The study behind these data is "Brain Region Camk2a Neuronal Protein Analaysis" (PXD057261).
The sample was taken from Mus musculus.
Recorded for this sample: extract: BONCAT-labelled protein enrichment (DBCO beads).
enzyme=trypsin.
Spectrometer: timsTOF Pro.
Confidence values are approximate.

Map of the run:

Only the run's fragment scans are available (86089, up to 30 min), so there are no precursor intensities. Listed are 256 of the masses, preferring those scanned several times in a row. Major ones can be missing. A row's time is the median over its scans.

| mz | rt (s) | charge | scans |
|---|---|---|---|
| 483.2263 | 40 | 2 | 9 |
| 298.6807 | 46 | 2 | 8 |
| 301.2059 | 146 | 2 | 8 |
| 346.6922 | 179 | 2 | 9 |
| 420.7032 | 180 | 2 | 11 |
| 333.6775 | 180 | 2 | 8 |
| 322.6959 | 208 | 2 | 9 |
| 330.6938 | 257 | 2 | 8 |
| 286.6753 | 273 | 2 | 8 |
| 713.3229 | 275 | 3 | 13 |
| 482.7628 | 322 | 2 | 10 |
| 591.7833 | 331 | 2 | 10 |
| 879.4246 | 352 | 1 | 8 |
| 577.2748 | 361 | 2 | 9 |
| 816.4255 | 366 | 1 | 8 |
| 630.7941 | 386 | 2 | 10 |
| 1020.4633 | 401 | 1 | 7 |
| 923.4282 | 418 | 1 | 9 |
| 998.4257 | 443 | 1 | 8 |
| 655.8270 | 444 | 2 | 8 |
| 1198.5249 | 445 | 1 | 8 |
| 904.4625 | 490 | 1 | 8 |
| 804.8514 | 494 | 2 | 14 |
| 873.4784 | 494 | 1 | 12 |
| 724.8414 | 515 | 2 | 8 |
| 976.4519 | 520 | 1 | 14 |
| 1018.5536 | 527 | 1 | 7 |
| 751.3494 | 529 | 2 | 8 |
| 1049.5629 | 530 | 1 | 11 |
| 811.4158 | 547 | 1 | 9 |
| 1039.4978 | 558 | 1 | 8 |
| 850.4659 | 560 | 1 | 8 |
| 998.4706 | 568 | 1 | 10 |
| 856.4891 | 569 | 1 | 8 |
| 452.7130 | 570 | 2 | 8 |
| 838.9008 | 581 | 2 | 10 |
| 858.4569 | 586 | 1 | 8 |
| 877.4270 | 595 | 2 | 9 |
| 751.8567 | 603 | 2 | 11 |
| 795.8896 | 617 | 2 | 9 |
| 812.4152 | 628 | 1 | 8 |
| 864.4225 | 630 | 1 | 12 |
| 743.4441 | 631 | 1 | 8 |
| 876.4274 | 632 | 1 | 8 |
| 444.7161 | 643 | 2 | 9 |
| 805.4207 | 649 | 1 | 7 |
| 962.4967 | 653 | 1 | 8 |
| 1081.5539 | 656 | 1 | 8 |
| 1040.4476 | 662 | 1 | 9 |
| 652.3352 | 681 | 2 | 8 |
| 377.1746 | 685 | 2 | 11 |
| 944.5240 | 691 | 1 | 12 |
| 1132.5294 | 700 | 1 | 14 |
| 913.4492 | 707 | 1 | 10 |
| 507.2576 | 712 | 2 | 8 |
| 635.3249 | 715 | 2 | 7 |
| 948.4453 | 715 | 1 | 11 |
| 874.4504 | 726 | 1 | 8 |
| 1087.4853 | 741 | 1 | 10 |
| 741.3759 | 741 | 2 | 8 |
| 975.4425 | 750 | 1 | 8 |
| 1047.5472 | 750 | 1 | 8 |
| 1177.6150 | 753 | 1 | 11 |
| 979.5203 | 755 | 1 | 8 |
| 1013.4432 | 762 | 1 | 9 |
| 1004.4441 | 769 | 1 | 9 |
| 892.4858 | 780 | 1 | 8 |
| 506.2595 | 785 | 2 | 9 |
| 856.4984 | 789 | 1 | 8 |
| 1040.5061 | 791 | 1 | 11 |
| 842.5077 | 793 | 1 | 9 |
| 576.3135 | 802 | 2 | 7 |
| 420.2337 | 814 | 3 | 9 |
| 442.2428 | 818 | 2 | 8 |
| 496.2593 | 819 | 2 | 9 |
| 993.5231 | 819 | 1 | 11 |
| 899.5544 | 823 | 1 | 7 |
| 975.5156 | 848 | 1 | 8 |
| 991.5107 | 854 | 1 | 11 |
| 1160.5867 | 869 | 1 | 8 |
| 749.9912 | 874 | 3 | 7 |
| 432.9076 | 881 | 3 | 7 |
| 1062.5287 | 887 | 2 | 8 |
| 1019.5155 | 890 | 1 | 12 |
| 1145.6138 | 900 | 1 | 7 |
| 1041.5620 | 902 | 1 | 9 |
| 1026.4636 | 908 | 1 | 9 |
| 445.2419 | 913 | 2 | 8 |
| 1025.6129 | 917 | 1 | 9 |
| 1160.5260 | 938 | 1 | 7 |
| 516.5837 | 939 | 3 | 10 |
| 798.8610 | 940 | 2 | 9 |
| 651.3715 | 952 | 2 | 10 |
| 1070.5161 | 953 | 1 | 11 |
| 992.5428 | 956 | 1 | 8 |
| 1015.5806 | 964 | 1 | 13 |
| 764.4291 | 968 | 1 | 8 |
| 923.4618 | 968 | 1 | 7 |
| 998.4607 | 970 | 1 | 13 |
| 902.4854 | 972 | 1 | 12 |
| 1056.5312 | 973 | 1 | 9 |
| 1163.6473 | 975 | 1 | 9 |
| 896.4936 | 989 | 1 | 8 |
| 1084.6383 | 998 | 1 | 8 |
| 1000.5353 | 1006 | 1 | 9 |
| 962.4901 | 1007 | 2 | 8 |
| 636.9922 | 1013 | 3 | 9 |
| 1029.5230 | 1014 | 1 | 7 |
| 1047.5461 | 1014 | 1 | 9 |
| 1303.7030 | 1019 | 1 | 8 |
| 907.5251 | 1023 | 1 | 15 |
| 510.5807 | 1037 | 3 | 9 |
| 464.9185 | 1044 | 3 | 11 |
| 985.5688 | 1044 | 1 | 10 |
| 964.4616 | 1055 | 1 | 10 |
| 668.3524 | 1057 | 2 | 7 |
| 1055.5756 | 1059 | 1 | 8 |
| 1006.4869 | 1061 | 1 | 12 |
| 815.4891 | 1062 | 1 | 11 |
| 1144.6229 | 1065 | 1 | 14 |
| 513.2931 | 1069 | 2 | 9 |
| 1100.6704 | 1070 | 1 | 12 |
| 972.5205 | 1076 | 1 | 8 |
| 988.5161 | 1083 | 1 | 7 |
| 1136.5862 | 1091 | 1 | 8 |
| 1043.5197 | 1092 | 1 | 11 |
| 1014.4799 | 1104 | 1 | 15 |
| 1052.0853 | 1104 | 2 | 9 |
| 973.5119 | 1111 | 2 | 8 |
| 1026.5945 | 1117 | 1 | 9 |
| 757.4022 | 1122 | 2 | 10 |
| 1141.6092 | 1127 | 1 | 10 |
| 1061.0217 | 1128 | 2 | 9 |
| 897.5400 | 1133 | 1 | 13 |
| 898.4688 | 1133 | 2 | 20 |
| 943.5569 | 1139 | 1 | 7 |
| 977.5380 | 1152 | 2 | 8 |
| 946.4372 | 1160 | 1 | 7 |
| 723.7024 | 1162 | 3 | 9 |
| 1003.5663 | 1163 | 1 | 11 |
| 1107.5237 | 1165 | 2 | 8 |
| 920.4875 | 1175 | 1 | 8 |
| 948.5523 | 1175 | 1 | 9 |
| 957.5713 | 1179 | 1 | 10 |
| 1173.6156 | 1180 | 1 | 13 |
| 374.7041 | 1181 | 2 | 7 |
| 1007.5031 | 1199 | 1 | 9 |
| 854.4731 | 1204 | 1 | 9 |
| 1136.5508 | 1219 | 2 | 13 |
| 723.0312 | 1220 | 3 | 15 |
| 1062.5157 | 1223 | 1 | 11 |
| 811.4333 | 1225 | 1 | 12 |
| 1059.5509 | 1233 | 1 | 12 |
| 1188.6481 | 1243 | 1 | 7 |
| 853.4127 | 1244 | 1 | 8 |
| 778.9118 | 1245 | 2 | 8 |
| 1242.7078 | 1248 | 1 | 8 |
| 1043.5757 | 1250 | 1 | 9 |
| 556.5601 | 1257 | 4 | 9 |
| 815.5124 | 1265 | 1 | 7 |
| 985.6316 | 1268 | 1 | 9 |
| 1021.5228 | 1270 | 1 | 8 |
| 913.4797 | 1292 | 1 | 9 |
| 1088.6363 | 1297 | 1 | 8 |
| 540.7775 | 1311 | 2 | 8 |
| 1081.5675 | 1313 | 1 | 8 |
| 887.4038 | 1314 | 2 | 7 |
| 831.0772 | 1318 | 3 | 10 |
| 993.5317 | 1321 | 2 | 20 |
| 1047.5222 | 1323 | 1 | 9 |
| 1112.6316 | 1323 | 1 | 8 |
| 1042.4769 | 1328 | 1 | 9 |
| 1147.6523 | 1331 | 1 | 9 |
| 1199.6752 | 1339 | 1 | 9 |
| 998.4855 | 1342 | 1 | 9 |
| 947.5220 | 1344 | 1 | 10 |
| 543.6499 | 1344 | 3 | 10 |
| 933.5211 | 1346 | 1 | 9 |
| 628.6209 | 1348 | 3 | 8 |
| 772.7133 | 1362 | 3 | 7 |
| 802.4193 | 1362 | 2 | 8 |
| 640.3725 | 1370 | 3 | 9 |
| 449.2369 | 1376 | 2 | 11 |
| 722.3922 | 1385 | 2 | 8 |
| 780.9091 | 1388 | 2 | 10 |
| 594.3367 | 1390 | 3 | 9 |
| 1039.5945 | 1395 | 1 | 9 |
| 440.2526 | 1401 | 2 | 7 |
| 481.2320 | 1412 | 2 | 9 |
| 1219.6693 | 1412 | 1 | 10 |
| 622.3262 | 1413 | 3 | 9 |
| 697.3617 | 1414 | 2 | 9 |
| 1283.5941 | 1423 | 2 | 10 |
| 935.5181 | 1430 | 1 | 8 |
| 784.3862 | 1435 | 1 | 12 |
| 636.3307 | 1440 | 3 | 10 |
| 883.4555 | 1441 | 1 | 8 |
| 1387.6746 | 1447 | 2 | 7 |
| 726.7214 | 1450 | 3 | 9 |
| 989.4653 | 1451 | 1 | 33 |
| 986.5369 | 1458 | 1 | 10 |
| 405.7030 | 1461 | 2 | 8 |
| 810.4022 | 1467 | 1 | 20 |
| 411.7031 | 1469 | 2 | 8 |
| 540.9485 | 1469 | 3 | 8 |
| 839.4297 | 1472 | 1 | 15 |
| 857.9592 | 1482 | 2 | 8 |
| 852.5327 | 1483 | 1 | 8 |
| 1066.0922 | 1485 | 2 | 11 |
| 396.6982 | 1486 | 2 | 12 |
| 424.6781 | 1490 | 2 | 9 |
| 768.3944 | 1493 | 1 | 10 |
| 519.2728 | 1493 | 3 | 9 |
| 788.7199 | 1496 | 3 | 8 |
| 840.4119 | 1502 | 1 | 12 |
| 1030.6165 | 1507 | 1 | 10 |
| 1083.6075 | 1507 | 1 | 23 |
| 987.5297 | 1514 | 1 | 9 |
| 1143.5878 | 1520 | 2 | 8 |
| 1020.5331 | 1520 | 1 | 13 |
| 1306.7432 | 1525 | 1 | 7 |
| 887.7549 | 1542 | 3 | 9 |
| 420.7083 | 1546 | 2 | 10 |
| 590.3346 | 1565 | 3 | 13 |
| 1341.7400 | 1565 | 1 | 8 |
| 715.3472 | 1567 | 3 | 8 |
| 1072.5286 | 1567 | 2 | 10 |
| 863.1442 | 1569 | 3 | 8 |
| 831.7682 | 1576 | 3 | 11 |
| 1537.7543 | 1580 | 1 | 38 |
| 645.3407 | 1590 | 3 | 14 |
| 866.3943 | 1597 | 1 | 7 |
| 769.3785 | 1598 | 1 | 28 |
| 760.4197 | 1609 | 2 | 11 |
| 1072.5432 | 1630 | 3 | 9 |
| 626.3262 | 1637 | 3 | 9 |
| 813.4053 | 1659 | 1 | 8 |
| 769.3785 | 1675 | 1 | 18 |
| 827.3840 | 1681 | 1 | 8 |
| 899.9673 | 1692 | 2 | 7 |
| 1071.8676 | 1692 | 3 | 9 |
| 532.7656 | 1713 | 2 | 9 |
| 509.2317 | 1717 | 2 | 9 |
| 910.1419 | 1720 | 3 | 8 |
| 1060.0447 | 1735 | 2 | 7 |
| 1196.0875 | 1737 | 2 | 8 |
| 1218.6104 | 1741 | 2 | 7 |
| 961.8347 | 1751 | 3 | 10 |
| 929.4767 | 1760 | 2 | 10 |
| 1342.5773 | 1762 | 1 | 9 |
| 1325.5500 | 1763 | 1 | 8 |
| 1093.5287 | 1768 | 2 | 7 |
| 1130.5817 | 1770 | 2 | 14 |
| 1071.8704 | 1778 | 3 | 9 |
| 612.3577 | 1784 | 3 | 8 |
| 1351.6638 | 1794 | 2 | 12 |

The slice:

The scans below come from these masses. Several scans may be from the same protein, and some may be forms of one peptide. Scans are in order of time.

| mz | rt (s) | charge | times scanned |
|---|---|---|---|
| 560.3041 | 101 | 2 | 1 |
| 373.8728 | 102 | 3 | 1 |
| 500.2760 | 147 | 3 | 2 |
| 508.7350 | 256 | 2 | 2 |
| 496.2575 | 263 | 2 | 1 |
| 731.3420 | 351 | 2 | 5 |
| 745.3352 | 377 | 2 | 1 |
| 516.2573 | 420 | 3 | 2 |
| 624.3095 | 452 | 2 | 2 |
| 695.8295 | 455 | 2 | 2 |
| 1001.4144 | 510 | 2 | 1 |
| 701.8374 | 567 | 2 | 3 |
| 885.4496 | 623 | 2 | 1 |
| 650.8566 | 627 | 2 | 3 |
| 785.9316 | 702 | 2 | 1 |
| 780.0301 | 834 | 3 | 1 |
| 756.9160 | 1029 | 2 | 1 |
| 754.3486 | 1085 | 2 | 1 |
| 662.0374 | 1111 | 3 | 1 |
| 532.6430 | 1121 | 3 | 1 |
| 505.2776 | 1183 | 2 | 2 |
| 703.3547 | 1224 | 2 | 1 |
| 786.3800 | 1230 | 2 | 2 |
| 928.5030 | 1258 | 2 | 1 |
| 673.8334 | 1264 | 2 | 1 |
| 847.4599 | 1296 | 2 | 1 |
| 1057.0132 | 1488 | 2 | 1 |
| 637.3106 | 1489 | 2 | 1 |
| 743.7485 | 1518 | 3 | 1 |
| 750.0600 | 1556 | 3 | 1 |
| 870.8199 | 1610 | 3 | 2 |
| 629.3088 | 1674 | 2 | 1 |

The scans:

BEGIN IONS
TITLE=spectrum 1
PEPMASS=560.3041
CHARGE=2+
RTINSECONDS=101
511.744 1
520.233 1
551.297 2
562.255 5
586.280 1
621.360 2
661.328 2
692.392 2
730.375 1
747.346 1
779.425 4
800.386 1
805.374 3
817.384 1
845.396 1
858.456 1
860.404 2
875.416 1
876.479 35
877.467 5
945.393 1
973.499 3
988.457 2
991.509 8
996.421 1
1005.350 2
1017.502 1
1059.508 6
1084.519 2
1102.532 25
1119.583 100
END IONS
Top candidate: KDPSASATSKK
Posterior probability: 0.99
Source protein: Matrin-3 (Matr3, Q8K310)
Fragment annotation: 621.360 (y6), 692.392 (y7), 779.425 (y8), 876.479 (y9), 991.509 (y10), 586.280 (b6), 845.396 (b9), 973.499 (b10), 858.456 (y9-H2O), 551.297 (parent-H2O^2)

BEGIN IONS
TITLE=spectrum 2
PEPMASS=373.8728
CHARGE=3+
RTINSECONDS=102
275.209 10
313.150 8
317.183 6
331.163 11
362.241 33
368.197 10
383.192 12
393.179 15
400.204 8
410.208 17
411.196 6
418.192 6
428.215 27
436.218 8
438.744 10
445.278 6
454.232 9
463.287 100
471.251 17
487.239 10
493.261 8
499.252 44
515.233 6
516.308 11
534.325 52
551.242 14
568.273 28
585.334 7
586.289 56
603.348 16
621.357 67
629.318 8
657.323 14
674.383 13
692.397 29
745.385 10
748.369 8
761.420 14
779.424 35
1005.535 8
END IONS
Same neutral mass as scan 1, in a different charge state and at about the same time. Recurring here: scan 1's b6, y6, y7 and y8.
Top candidate: KDPSASATSKK
Posterior probability: 0.99
Source protein: Matrin-3 (Matr3, Q8K310)
Fragment annotation: 275.209 (y2), 362.241 (y3), 463.287 (y4), 534.325 (y5), 621.357 (y6), 692.397 (y7), 779.424 (y8), 438.744 (y9^2), 428.215 (b4), 499.252 (b5), 586.289 (b6), 657.323 (b7), 445.278 (y4-H2O), 603.348 (y6-H2O), 674.383 (y7-H2O), 761.420 (y8-H2O), 410.208 (b4-H2O), 568.273 (b6-H2O), 368.197 (parent-NH3^3), 317.183 (TSK internal), 331.163 (ASAT internal)

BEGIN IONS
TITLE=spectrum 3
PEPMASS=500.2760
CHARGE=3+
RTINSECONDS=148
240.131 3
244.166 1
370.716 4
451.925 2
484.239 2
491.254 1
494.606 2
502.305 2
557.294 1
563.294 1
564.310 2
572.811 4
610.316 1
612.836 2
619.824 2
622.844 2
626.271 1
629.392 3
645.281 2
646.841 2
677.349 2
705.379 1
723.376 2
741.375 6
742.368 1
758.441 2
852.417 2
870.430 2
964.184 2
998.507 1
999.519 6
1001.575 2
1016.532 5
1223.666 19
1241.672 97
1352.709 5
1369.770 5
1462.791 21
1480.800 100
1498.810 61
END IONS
Top candidate: EKPKEEEKEKPK
Posterior probability: 0.99
Source protein: Serrate RNA effector molecule homolog (Srrt, Q99MR6)
Fragment annotation: 244.166 (y2), 629.392 (y5), 758.441 (y6), 1016.532 (y8), 572.811 (y9^2), 1241.672 (y10), 1369.770 (y11), 741.375 (b6), 870.430 (b7), 998.507 (b8), 1352.709 (b11), 370.716 (y6-H2O^2), 999.519 (y8-NH3), 564.310 (y9-NH3^2), 1223.666 (y10-H2O), 612.836 (y10-NH3^2), 240.131 (b2-H2O), 723.376 (b6-H2O), 852.417 (b7-H2O), 491.254 (b8-NH3^2), 619.824 (b10-NH3^2), 494.606 (parent-NH3^3), 1498.810 (parent), 484.239 (PKEE internal)

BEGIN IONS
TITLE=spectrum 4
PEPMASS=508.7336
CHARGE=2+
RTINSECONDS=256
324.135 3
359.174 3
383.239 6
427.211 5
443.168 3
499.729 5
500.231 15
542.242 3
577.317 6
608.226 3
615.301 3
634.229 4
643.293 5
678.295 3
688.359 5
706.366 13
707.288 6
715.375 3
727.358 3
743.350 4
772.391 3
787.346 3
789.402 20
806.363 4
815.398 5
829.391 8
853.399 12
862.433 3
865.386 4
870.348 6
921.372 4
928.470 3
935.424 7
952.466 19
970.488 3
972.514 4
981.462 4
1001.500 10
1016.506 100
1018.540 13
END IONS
Top candidate: YM[Oxidation]EGHHVK
Posterior probability: 0.99
Source protein: Mitochondrial import inner membrane translocase subunit TIM50 (Timm50, Q9D880)
Fragment annotation: 383.239 (y3), 577.317 (y5), 706.366 (y6), 853.399 (y7), 427.211 (y7^2), 634.229 (b5), 870.348 (b7), 688.359 (y6-H2O), 789.402 (y7-CH4SO), 707.288 (b6-CH4SO), 806.363 (b7-CH4SO), 499.729 (parent-H2O^2), 500.231 (parent-NH3^2)

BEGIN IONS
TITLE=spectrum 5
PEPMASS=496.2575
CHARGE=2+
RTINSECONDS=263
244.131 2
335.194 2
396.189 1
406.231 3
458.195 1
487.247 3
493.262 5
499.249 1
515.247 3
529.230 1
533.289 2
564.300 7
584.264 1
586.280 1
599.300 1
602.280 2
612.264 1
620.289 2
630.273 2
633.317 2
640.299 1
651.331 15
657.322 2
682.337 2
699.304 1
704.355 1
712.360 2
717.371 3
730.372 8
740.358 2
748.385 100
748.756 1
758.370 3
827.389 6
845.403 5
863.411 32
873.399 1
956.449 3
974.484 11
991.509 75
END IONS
Relative to scan 1, this peptide measures about 128.09 Da lighter. Shared peaks include that scan's b6 and b9. Shifted by that mass: that scan's y6 to 493.262 (y5 here), y7 to 564.300 (y6 here), y8 to 651.331 (y7 here), y9 to 748.385 (y8 here), y10 to 863.411 (y9 here).
Top candidate: KDPSASATSK
Posterior probability: 0.99
Source protein: Matrin-3 (Matr3, Q8K310)
Fragment annotation: 335.194 (y3), 406.231 (y4), 493.262 (y5), 564.300 (y6), 651.331 (y7), 748.385 (y8), 863.411 (y9), 244.131 (b2), 499.249 (b5), 586.280 (b6), 657.322 (b7), 758.370 (b8), 845.403 (b9), 633.317 (y7-H2O), 730.372 (y8-H2O), 640.299 (b7-NH3), 740.358 (b8-H2O), 827.389 (b9-H2O), 487.247 (parent-H2O^2), 991.509 (parent), 515.247 (PSASAT internal)

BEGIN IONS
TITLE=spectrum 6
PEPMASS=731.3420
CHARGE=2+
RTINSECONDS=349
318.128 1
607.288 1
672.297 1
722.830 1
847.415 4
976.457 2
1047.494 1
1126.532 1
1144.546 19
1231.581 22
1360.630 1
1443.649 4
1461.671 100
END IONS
Top candidate: TESPAEGKEQEEK
Posterior probability: 0.99
Source protein: Matrin-3 (Matr3, Q8K310)
Fragment annotation: 847.415 (y7), 976.457 (y8), 1047.494 (y9), 1144.546 (y10), 1231.581 (y11), 1360.630 (y12), 318.128 (b3), 1126.532 (y10-H2O), 607.288 (y11-H2O^2), 672.297 (y12-NH3^2), 722.830 (parent-NH3^2), 1461.671 (parent)

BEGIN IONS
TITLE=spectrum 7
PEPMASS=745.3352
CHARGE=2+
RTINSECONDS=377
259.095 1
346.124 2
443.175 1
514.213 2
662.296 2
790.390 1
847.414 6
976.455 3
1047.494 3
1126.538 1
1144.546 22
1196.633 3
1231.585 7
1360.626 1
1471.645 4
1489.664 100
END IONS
Compared with scan 6, this peptide measures about 27.99 Da heavier. Shared peaks include that scan's y7, y8, y9, y10, y11 and y12. Moved by the same mass: that scan's b3 to 346.124.
Top candidate: [Formyl]-TESPAEGKEQEEK
Posterior probability: 0.85
Could also be: T[Formyl]ESPAEGKEQEEK 0.05
Positional isomers that this scan does not fully resolve.
Source protein: Matrin-3 (Matr3, Q8K310)
Fragment annotation under the best match: 662.296 (y5), 790.390 (y6), 847.414 (y7), 976.455 (y8), 1047.494 (y9), 1144.546 (y10), 1231.585 (y11), 1360.626 (y12), 259.095 (b2), 346.124 (b3), 443.175 (b4), 514.213 (b5), 1126.538 (y10-H2O), 1489.664 (parent)

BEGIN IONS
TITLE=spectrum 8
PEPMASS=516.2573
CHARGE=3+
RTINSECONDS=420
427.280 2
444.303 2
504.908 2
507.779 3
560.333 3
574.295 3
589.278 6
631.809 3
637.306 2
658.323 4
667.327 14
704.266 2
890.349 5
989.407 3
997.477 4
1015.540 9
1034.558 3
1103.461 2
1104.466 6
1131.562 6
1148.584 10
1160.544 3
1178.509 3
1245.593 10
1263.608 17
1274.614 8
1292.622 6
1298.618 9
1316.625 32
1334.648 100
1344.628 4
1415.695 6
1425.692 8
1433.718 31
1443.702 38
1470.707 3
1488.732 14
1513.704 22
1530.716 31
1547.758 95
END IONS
Top candidate: NVADDTRSEDLRR
Posterior probability: 0.90
Source protein: Serine/arginine-rich splicing factor 10 (Srsf10, Q9R0U0)
Fragment annotation: 444.303 (y3), 574.295 (y9^2), 631.809 (y10^2), 667.327 (y11^2), 1103.461 (b10), 427.280 (y3-NH3), 507.779 (y8-H2O^2), 1245.593 (y10-NH3), 1316.625 (y11-NH3), 658.323 (y11-H2O^2), 1415.695 (y12-NH3)

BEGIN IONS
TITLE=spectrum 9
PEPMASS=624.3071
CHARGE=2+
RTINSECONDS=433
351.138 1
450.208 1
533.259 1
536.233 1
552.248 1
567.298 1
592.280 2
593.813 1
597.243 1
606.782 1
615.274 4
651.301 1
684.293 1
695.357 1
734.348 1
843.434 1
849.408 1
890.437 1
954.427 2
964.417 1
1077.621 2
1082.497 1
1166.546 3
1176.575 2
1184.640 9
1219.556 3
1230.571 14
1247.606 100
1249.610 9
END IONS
Top candidate: RQNPAQFC[Carbamidomethyl]AR
Posterior probability: 0.90
Source protein: Reticulophagy regulator 2 (Retreg2, Q6NS82)
Fragment annotation: 849.408 (y7), 567.298 (b5), 695.357 (b6), 536.233 (y4-NH3), 1247.606 (parent)

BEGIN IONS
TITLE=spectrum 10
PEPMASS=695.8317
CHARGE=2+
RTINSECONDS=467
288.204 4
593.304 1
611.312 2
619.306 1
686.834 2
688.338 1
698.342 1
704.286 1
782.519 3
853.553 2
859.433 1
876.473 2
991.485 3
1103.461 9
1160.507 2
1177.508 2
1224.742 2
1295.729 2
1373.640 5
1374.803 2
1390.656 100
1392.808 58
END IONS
Top candidate: NVADDTRSEDLR
Posterior probability: 0.90
Source protein: Serine/arginine-rich splicing factor 10 (Srsf10, Q9R0U0)
Fragment annotation: 288.204 (y2), 619.306 (y5), 991.485 (y8), 1103.461 (b10), 859.433 (y7-NH3), 1160.507 (y10-NH3), 686.834 (parent-H2O^2), 1390.656 (parent)

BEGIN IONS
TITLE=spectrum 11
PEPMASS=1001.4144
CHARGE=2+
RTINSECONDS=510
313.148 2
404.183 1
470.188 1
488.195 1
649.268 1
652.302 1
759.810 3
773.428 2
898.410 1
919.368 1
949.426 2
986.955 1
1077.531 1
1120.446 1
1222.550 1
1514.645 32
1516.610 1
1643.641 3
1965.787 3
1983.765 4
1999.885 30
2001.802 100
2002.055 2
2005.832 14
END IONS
Top candidate: ETGAEPPEAGDC[Carbamidomethyl]EASDGPGR
Posterior probability: 0.60
Source protein: Family with sequence similarity 8, member A1 (Fam8a1, Q3URQ4), if the peptide is right
Fragment annotation: 1120.446 (y11), 1514.645 (y15), 1643.641 (y16), 488.195 (b5), 470.188 (b5-H2O), 2001.802 (parent)

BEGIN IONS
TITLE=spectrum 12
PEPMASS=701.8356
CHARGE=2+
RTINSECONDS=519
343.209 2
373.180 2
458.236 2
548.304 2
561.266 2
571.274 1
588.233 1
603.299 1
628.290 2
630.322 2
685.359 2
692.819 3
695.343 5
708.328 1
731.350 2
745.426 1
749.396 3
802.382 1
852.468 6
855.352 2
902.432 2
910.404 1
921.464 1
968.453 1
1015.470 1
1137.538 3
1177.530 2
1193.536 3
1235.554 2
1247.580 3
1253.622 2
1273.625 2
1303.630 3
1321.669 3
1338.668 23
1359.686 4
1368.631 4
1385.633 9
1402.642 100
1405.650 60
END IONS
Top candidate: HQEALEM[Oxidation]ISNSK
Posterior probability: 0.90
Source protein: Secernin-3 (Scrn3, Q3TMH2)
Fragment annotation: 548.304 (y5), 695.343 (y6), 1137.538 (y10), 708.328 (b6), 855.352 (b7), 968.453 (b8), 1247.580 (y11-H2O), 692.819 (parent-H2O^2)

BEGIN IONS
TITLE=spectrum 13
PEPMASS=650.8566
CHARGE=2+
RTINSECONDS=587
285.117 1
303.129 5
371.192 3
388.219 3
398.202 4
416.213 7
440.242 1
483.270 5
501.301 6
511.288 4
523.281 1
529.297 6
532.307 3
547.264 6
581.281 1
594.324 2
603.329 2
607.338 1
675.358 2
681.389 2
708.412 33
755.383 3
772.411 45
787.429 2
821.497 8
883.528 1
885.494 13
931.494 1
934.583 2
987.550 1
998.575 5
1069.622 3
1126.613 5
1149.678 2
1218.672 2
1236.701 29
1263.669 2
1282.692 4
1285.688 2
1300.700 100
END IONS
Top candidate: SSGALLPKPQM[Oxidation]R
Posterior probability: 0.99
Source protein: Cytochrome c oxidase subunit 6C (Cox6c, Q9CPQ1)
Fragment annotation: 547.264 (y4), 675.358 (y5), 772.411 (y6), 885.494 (y7), 998.575 (y8), 1069.622 (y9), 607.338 (y11^2), 303.129 (b4), 416.213 (b5), 529.297 (b6), 708.412 (y6-CH4SO), 755.383 (y6-NH3), 821.497 (y7-CH4SO), 934.583 (y8-CH4SO), 1149.678 (y11-CH4SO), 285.117 (b4-H2O), 398.202 (b5-H2O), 511.288 (b6-H2O), 388.219 (a5), 501.301 (a6), 1300.700 (parent)

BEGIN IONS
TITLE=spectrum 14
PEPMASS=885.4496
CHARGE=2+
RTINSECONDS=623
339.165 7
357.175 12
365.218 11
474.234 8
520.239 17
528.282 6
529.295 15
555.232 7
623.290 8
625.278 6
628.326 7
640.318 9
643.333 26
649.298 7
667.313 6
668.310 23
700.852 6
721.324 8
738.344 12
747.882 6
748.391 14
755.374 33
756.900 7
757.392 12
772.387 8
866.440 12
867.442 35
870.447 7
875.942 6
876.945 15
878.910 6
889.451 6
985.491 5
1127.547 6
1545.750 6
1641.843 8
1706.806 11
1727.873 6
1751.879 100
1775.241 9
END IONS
Top candidate: EQLKEELQENPSTPK
Posterior probability: 0.90
Source protein: Isoform 2 of Serine/threonine-protein kinase TAO2 (Taok2, Q6ZQ29-2) (or a close relative)
Fragment annotation: 529.295 (y5), 643.333 (y6), 772.387 (y7), 756.900 (y13^2), 628.326 (b5), 870.447 (b7), 1127.547 (b9), 747.882 (y13-H2O^2), 748.391 (y13-NH3^2), 876.945 (parent-NH3^2)

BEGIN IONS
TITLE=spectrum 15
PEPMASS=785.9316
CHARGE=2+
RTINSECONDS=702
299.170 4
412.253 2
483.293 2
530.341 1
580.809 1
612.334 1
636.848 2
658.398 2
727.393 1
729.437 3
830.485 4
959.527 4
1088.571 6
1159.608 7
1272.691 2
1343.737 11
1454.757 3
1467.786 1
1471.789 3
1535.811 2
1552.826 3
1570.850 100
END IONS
Top candidate: VQALAEETAQNLKR
Posterior probability: 0.99
Source protein: Exocyst complex component 8 (Exoc8, Q6PGF7)
Fragment annotation: 530.341 (y4), 658.398 (y5), 729.437 (y6), 830.485 (y7), 959.527 (y8), 1088.571 (y9), 1159.608 (y10), 1272.691 (y11), 636.848 (y11^2), 1343.737 (y12), 1471.789 (y13), 299.170 (b3), 412.253 (b4), 483.293 (b5), 612.334 (b6), 1454.757 (y13-NH3), 727.393 (y13-H2O^2), 1570.850 (parent)

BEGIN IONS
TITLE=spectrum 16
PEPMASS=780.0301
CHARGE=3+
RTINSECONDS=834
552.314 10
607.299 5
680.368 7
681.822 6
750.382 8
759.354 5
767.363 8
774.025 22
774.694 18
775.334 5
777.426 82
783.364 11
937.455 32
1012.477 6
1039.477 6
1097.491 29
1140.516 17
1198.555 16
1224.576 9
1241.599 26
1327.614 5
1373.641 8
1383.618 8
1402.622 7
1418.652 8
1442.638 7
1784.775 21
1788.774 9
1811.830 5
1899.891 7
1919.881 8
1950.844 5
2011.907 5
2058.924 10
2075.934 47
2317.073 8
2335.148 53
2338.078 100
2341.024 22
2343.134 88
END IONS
Top candidate: YVYKPVM[Oxidation]DQTC[Carbamidomethyl]C[Carbamidomethyl]PQYTIR
Posterior probability: 0.99
Source protein: Arginyl-tRNA--protein transferase 1 (Ate1, Q9Z2A5)
Fragment annotation: 552.314 (y4), 680.368 (y5), 777.426 (y6), 937.455 (y7), 1097.491 (y8), 1784.775 (y14), 2075.934 (y16), 1012.477 (b8), 1241.599 (b10), 2058.924 (y16-NH3), 1224.576 (b10-NH3), 1383.618 (b11-H2O), 774.025 (parent-H2O^3), 2338.078 (parent)

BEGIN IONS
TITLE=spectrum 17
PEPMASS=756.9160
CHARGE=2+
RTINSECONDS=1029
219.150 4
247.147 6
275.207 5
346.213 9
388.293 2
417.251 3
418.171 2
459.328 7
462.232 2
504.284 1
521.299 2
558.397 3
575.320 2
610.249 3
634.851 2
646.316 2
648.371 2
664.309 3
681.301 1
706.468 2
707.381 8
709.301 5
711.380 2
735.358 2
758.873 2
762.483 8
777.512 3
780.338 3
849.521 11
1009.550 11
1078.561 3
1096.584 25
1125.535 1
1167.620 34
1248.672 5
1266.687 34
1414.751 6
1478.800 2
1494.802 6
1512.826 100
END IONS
Top candidate: VFVASC[Carbamidomethyl]SGFVAIKK
Posterior probability: 0.99
Source protein: SH3 domain-binding glutamic acid-rich-like protein 2 (Sh3bgrl2, Q8BG73)
Fragment annotation: 275.207 (y2), 388.293 (y3), 459.328 (y4), 558.397 (y5), 762.483 (y7), 849.521 (y8), 1009.550 (y9), 1096.584 (y10), 1167.620 (y11), 1266.687 (y12), 707.381 (y13^2), 247.147 (b2), 346.213 (b3), 417.251 (b4), 504.284 (b5), 664.309 (b6), 1125.535 (b11), 1078.561 (y10-H2O), 1248.672 (y12-H2O), 219.150 (a2), 1512.826 (parent)

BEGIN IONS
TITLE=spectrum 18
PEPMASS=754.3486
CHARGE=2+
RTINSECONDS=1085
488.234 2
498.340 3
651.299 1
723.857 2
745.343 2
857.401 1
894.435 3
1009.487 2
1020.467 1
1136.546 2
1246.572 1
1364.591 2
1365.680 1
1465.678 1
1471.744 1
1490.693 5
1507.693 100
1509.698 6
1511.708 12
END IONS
Top candidate: [Formyl]-DLDELSRYPEDK
Posterior probability: 0.35
Source protein: Matrin-3 (Matr3, Q8K310), if the peptide is right
Fragment annotation: 488.234 (y4), 651.299 (y5), 894.435 (y7), 1136.546 (y9), 857.401 (b7), 1020.467 (b8), 1246.572 (b10), 745.343 (parent-H2O^2), 1507.693 (parent)

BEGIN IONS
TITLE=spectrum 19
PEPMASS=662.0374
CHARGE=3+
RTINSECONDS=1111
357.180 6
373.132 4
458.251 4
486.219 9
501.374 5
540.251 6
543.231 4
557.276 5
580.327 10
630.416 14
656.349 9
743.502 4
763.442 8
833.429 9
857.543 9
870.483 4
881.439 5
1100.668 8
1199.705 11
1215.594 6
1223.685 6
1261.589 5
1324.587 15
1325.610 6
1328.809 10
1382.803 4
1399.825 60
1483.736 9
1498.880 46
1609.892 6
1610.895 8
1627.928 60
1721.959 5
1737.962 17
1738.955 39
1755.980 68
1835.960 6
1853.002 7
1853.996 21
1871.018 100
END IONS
Top candidate: LDQEVAEVDKNIELLKK
Posterior probability: 0.99
Source protein: Tumor susceptibility gene 101 protein (Tsg101, Q61187)
Fragment annotation: 501.374 (y4), 630.416 (y5), 743.502 (y6), 857.543 (y7), 1100.668 (y9), 1399.825 (y12), 1498.880 (y13), 1627.928 (y14), 1755.980 (y15), 1871.018 (y16), 357.180 (b3), 486.219 (b4), 1483.736 (b13), 1382.803 (y12-NH3), 1610.895 (y14-NH3), 1737.962 (y15-H2O), 1738.955 (y15-NH3), 1853.002 (y16-H2O), 1853.996 (y16-NH3), 373.132 (DQE internal)

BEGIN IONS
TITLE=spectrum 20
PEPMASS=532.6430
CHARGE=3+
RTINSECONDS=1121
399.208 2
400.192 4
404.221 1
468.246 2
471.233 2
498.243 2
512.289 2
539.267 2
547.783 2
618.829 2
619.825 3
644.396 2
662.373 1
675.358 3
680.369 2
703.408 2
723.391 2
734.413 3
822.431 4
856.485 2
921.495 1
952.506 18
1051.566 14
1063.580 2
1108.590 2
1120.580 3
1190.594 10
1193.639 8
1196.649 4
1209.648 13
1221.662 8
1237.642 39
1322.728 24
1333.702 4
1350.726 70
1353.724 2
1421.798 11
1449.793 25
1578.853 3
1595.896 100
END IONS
Top candidate: RQDALRPDVWLVK
Posterior probability: 0.99
Source protein: Spermatogenesis-associated protein 2 (Spata2, Q8K004)
Fragment annotation: 856.485 (y7), 400.192 (b3), 471.233 (b4), 952.506 (b8), 1051.566 (b9), 1237.642 (b10), 1350.726 (b11), 1449.793 (b12), 1421.798 (y12-H2O), 723.391 (b6-NH3), 468.246 (b8-NH3^2), 1333.702 (b11-NH3), 1209.648 (a10), 1322.728 (a11), 1595.896 (parent)

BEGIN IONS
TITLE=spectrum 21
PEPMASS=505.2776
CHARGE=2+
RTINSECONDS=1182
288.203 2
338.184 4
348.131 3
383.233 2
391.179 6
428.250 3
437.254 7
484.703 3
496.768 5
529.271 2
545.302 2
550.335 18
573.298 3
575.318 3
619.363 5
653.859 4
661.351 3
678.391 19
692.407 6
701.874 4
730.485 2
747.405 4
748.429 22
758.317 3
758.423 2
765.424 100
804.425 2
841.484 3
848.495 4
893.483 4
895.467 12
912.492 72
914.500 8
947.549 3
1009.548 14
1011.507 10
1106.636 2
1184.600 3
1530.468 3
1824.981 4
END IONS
Top candidate: PFSQLVYR
Posterior probability: 0.99
Source protein: Spermatogenesis-associated protein 2 (Spata2, Q8K004)
Fragment annotation: 338.184 (y2), 437.254 (y3), 550.335 (y4), 678.391 (y5), 765.424 (y6), 912.492 (y7), 573.298 (b5), 747.405 (y6-H2O), 895.467 (y7-NH3), 496.768 (parent-NH3^2), 1009.548 (parent), 428.250 (SQLV internal)

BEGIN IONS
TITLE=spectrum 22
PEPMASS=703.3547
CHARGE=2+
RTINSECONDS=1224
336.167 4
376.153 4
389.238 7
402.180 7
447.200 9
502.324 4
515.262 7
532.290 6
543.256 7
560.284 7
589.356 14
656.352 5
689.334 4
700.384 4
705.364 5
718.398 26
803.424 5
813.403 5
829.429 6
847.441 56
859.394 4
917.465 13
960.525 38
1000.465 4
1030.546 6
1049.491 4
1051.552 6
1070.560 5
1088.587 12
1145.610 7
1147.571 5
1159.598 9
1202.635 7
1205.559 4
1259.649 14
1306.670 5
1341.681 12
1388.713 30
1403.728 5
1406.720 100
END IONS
Top candidate: M[Oxidation]VEINFLC[Carbamidomethyl]VHK
Posterior probability: 0.90
Source protein: Glycylpeptide N-tetradecanoyltransferase 1 (Nmt1, O70310) (or a close relative)
Fragment annotation: 656.352 (y5), 803.424 (y6), 917.465 (y7), 1030.546 (y8), 1159.598 (y9), 376.153 (b3)
Looks chimeric with: FGGGQLEESLELK (2+), giving 389.238 (y3), 447.200 (b5), 502.324 (y4), 560.284 (b6), 589.356 (y5), 718.398 (y6), 847.441 (y7), 960.525 (y8), 1088.587 (y9), 1145.610 (y10), 1259.649 (y12)

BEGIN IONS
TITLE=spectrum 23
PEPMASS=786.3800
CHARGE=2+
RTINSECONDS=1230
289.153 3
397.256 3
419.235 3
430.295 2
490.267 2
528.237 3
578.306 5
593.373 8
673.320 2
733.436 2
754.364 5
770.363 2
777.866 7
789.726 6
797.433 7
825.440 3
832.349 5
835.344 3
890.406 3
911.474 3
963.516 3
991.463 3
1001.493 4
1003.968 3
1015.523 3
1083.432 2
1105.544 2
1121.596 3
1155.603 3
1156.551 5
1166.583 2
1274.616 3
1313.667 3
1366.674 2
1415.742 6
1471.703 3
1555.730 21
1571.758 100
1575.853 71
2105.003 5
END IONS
Top candidate: [Formyl]-LFQEDNGM[Oxidation]PVHLK
Posterior probability: 0.40
Source protein: Cytochrome c oxidase subunit 7A2, mitochondrial (Cox7a2, P48771), if the peptide is right
Fragment annotation: 397.256 (y3), 593.373 (y5), 797.433 (y7), 911.474 (y8), 289.153 (b2), 832.349 (b7), 733.436 (y7-CH4SO), 1366.674 (y12-CH4SO), 528.237 (b4-H2O), 777.866 (parent-NH3^2), 1571.758 (parent)

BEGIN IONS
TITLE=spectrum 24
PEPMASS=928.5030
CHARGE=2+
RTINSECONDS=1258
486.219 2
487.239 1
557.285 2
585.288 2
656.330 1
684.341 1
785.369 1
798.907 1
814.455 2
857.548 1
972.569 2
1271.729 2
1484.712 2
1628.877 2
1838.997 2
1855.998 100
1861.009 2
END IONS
Compared with scan 19, this peptide measures about 128.10 Da lighter. Shared peaks include that scan's b4. Shifted by that mass: that scan's y9 to 972.569 (y8 here), y12 to 1271.729 (y11 here).
Top candidate: LDQEVAEVDKNIELLK
Posterior probability: 0.90
Source protein: Tumor susceptibility gene 101 protein (Tsg101, Q61187)
Fragment annotation: 857.548 (y7), 972.569 (y8), 1271.729 (y11), 814.455 (y14^2), 486.219 (b4), 585.288 (b5), 656.330 (b6), 785.369 (b7), 798.907 (b14^2), 1855.998 (parent)

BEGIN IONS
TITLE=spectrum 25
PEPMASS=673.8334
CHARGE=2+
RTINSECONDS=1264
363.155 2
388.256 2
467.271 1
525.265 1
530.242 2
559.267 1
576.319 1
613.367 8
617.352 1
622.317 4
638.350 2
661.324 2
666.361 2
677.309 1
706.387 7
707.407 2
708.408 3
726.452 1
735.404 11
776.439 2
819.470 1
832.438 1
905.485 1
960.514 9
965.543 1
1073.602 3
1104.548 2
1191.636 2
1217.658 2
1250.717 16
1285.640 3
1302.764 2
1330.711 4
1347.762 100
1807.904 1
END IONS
Top candidate: none found

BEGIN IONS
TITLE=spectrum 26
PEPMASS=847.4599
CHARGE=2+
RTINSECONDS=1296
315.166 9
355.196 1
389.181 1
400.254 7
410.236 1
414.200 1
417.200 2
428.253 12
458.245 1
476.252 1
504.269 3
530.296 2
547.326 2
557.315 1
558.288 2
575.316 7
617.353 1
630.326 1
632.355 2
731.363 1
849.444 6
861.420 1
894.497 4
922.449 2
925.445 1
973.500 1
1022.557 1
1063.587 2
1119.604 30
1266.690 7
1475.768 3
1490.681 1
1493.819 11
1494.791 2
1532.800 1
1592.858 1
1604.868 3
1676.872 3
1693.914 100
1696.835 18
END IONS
Top candidate: TVNLFPQYVKDEIK
Posterior probability: 0.99
Source protein: Secernin-3 (Scrn3, Q3TMH2)
Fragment annotation: 504.269 (y4), 632.355 (y5), 894.497 (y7), 1022.557 (y8), 1119.604 (y9), 1266.690 (y10), 1493.819 (y12), 1592.858 (y13), 315.166 (b3), 428.253 (b4), 575.316 (b5), 1475.768 (y12-H2O), 410.236 (b4-H2O), 557.315 (b5-H2O), 558.288 (b5-NH3), 400.254 (a4), 547.326 (a5), 1693.914 (parent), 389.181 (PQY internal)

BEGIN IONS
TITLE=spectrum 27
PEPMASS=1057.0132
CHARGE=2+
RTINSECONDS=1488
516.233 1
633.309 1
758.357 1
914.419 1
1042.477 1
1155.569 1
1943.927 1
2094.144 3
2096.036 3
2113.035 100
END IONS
Top candidate: AVSEEIESILQSGHLDEEK
Posterior probability: 0.90
Source protein: Secernin-3 (Scrn3, Q3TMH2)
Fragment annotation: 633.309 (y5), 914.419 (y8), 1042.477 (y9), 1155.569 (y10), 516.233 (b5), 758.357 (b7), 2113.035 (parent)

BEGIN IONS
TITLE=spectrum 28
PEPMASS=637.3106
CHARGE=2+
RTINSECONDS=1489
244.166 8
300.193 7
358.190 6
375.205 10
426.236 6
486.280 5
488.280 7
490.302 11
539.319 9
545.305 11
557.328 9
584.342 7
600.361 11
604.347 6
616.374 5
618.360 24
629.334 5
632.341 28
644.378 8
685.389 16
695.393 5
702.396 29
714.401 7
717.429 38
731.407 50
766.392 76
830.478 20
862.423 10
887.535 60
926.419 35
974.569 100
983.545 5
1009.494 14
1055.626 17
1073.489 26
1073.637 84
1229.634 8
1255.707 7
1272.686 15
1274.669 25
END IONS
Top candidate: SIFC[Carbamidomethyl]PLM[Oxidation]SFR
Posterior probability: 0.90
Source protein: WD repeat-containing protein 13 (Wdr13, Q91V09)
Fragment annotation: 766.392 (y6), 926.419 (y7), 1073.489 (y8), 702.396 (y6-CH4SO), 862.423 (y7-CH4SO), 1009.494 (y8-CH4SO)

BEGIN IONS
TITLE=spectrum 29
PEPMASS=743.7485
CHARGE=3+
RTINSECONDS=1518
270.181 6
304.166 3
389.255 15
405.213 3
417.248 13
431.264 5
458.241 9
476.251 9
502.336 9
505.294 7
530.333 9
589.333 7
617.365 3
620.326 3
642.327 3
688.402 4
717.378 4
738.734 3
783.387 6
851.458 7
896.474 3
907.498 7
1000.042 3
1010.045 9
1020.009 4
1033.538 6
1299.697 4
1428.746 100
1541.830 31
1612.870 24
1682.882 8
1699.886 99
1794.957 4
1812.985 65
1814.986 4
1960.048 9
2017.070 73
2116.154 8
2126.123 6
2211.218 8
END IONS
Top candidate: LVGFISAIPANIHIYDTEKK
Posterior probability: 0.99
Source protein: Glycylpeptide N-tetradecanoyltransferase 1 (Nmt1, O70310)
Fragment annotation: 505.294 (y4), 620.326 (y5), 783.387 (y6), 896.474 (y7), 1033.538 (y8), 1428.746 (y12), 1541.830 (y13), 1612.870 (y14), 1699.886 (y15), 1812.985 (y16), 1960.048 (y17), 2017.070 (y18), 2116.154 (y19), 270.181 (b3), 417.248 (b4), 530.333 (b5), 617.365 (b6), 688.402 (b7), 1682.882 (y15-NH3), 1794.957 (y16-H2O), 1000.042 (y18-H2O^2), 389.255 (a4), 502.336 (a5), 304.166 (VGF internal), 405.213 (GFIS internal)

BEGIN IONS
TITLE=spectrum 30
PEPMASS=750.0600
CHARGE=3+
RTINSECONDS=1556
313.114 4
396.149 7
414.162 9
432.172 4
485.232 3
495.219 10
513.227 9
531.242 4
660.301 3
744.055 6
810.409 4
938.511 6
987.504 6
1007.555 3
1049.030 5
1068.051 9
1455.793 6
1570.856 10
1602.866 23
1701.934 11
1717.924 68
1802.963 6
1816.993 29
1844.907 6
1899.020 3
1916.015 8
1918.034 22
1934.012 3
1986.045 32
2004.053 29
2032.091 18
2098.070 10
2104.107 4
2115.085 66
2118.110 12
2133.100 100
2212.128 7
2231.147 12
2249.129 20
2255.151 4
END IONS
Top candidate: ESNTVFSFLGLKPRPASTAEP
Posterior probability: 0.90
Source protein: SH3 domain-binding glutamic acid-rich-like protein 2 (Sh3bgrl2, Q8BG73)
Fragment annotation: 1570.856 (y15), 1717.924 (y16), 1816.993 (y17), 1918.034 (y18), 2032.091 (y19), 432.172 (b4), 531.242 (b5), 2004.053 (b19), 2133.100 (b20), 810.409 (y8-H2O), 313.114 (b3-H2O), 414.162 (b4-H2O), 513.227 (b5-H2O), 660.301 (b6-H2O), 1986.045 (b19-H2O), 2115.085 (b20-H2O), 744.055 (parent-H2O^3)

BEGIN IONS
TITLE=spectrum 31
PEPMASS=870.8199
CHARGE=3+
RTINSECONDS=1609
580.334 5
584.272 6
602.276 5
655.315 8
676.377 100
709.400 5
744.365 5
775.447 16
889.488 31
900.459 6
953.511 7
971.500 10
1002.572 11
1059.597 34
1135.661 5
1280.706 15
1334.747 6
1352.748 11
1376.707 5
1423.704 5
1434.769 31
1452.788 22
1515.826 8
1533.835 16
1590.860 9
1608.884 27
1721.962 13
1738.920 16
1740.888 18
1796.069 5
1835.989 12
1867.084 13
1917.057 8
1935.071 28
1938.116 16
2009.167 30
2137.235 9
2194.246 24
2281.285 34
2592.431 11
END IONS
Top candidate: unknown

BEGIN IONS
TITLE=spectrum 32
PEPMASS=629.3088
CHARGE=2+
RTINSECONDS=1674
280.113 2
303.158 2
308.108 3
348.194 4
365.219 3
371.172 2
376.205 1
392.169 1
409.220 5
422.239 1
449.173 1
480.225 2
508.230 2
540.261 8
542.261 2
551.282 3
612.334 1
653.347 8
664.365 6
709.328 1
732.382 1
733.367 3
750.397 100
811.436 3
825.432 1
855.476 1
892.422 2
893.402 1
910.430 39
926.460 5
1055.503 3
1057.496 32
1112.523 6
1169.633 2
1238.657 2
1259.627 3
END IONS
Against scan 28, this peptide measures about 16.00 Da lighter. Moved by the same mass: that scan's y6 to 750.397, y7 to 910.430, y8 to 1057.496.
Top candidate: SIFC[Carbamidomethyl]PLMSFR
Posterior probability: 0.99
Source protein: WD repeat-containing protein 13 (Wdr13, Q91V09)
Fragment annotation: 409.220 (y3), 540.261 (y4), 653.347 (y5), 750.397 (y6), 910.430 (y7), 1057.496 (y8), 348.194 (b3), 508.230 (b4), 732.382 (y6-H2O), 733.367 (y6-NH3), 892.422 (y7-H2O), 893.402 (y7-NH3), 480.225 (a4), 280.113 (FC[Carbamidomethyl]-CO internal), 308.108 (FC[Carbamidomethyl] internal)

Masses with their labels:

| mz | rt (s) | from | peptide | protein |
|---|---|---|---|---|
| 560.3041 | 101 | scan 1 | KDPSASATSKK | Matr3 |
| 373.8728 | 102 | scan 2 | KDPSASATSKK | Matr3 |
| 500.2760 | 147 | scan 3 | EKPKEEEKEKPK | Srrt |
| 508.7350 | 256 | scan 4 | YM[Oxidation]EGHHVK | Timm50 |
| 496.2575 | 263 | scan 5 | KDPSASATSK | Matr3 |
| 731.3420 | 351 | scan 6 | TESPAEGKEQEEK | Matr3 |
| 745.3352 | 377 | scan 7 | [Formyl]-TESPAEGKEQEEK (site uncertain) | Matr3 |
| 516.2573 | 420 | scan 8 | NVADDTRSEDLRR | Srsf10 |
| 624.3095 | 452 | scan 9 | RQNPAQFC[Carbamidomethyl]AR | Retreg2 |
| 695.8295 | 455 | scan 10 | NVADDTRSEDLR | Srsf10 |
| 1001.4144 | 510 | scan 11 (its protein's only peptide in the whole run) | ETGAEPPEAGDC[Carbamidomethyl]EASDGPGR (uncertain) | Fam8a1, if the peptide is right (rests on one peptide) |
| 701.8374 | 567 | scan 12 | HQEALEM[Oxidation]ISNSK | Scrn3 |
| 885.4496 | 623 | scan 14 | EQLKEELQENPSTPK | Taok2 (or a close relative) |
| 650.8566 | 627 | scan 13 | SSGALLPKPQM[Oxidation]R | Cox6c |
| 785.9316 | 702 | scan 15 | VQALAEETAQNLKR | Exoc8 |
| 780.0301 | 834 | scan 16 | YVYKPVM[Oxidation]DQTC[Carbamidomethyl]C[Carbamidomethyl]PQYTIR | Ate1 |
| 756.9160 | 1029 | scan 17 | VFVASC[Carbamidomethyl]SGFVAIKK | Sh3bgrl2 |
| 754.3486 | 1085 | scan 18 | [Formyl]-DLDELSRYPEDK (only a guess) | Matr3, if the peptide is right |
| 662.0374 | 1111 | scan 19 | LDQEVAEVDKNIELLKK | Tsg101 |
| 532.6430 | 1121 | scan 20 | RQDALRPDVWLVK | Spata2 |
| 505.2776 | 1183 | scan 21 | PFSQLVYR | Spata2 |
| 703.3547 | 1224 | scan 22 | M[Oxidation]VEINFLC[Carbamidomethyl]VHK | Nmt1 (or a close relative) |
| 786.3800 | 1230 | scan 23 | [Formyl]-LFQEDNGM[Oxidation]PVHLK (only a guess) | Cox7a2, if the peptide is right |
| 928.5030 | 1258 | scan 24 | LDQEVAEVDKNIELLK | Tsg101 |
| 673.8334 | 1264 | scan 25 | not assigned | - |
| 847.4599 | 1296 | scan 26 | TVNLFPQYVKDEIK | Scrn3 |
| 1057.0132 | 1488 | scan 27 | AVSEEIESILQSGHLDEEK | Scrn3 |
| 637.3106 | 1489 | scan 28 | SIFC[Carbamidomethyl]PLM[Oxidation]SFR | Wdr13 |
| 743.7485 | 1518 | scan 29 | LVGFISAIPANIHIYDTEKK | Nmt1 |
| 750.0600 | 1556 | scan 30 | ESNTVFSFLGLKPRPASTAEP | Sh3bgrl2 |
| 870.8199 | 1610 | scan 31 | not assigned | - |
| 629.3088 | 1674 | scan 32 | SIFC[Carbamidomethyl]PLMSFR | Wdr13 |

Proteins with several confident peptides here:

- Scans 1, 2, 5, 6 and 7: 3 peptides of Matrin-3 (Matr3, Q8K310). These scans cover residues 617-629 and 701-711 of its 846 residues. Scan 18 may belong here too.
- Scans 8 and 10: 2 peptides of Serine/arginine-rich splicing factor 10 (Srsf10, Q9R0U0). These scans cover residues 16-28 of its 262 residues.
- Scans 12, 26 and 27: 3 peptides of Secernin-3 (Scrn3, Q3TMH2). These scans cover residues 351-362 and 378-410 of its 418 residues.
- Scans 17 and 30: 2 peptides of SH3 domain-binding glutamic acid-rich-like protein 2 (Sh3bgrl2, Q8BG73). These scans cover residues 5-18 and 87-107 of its 107 residues.
- Scans 19 and 24: 2 peptides of Tumor susceptibility gene 101 protein (Tsg101, Q61187). These scans cover residues 278-294 of its 391 residues.
- Scans 20 and 21: 2 peptides of Spermatogenesis-associated protein 2 (Spata2, Q8K004). These scans cover residues 343-355 and 508-515 of its 515 residues.
- Scans 22 and 29: 2 peptides of Glycylpeptide N-tetradecanoyltransferase 1 (Nmt1, O70310). These scans cover residues 222-252 of its 496 residues. 1 of the peptides could also come from a close relative.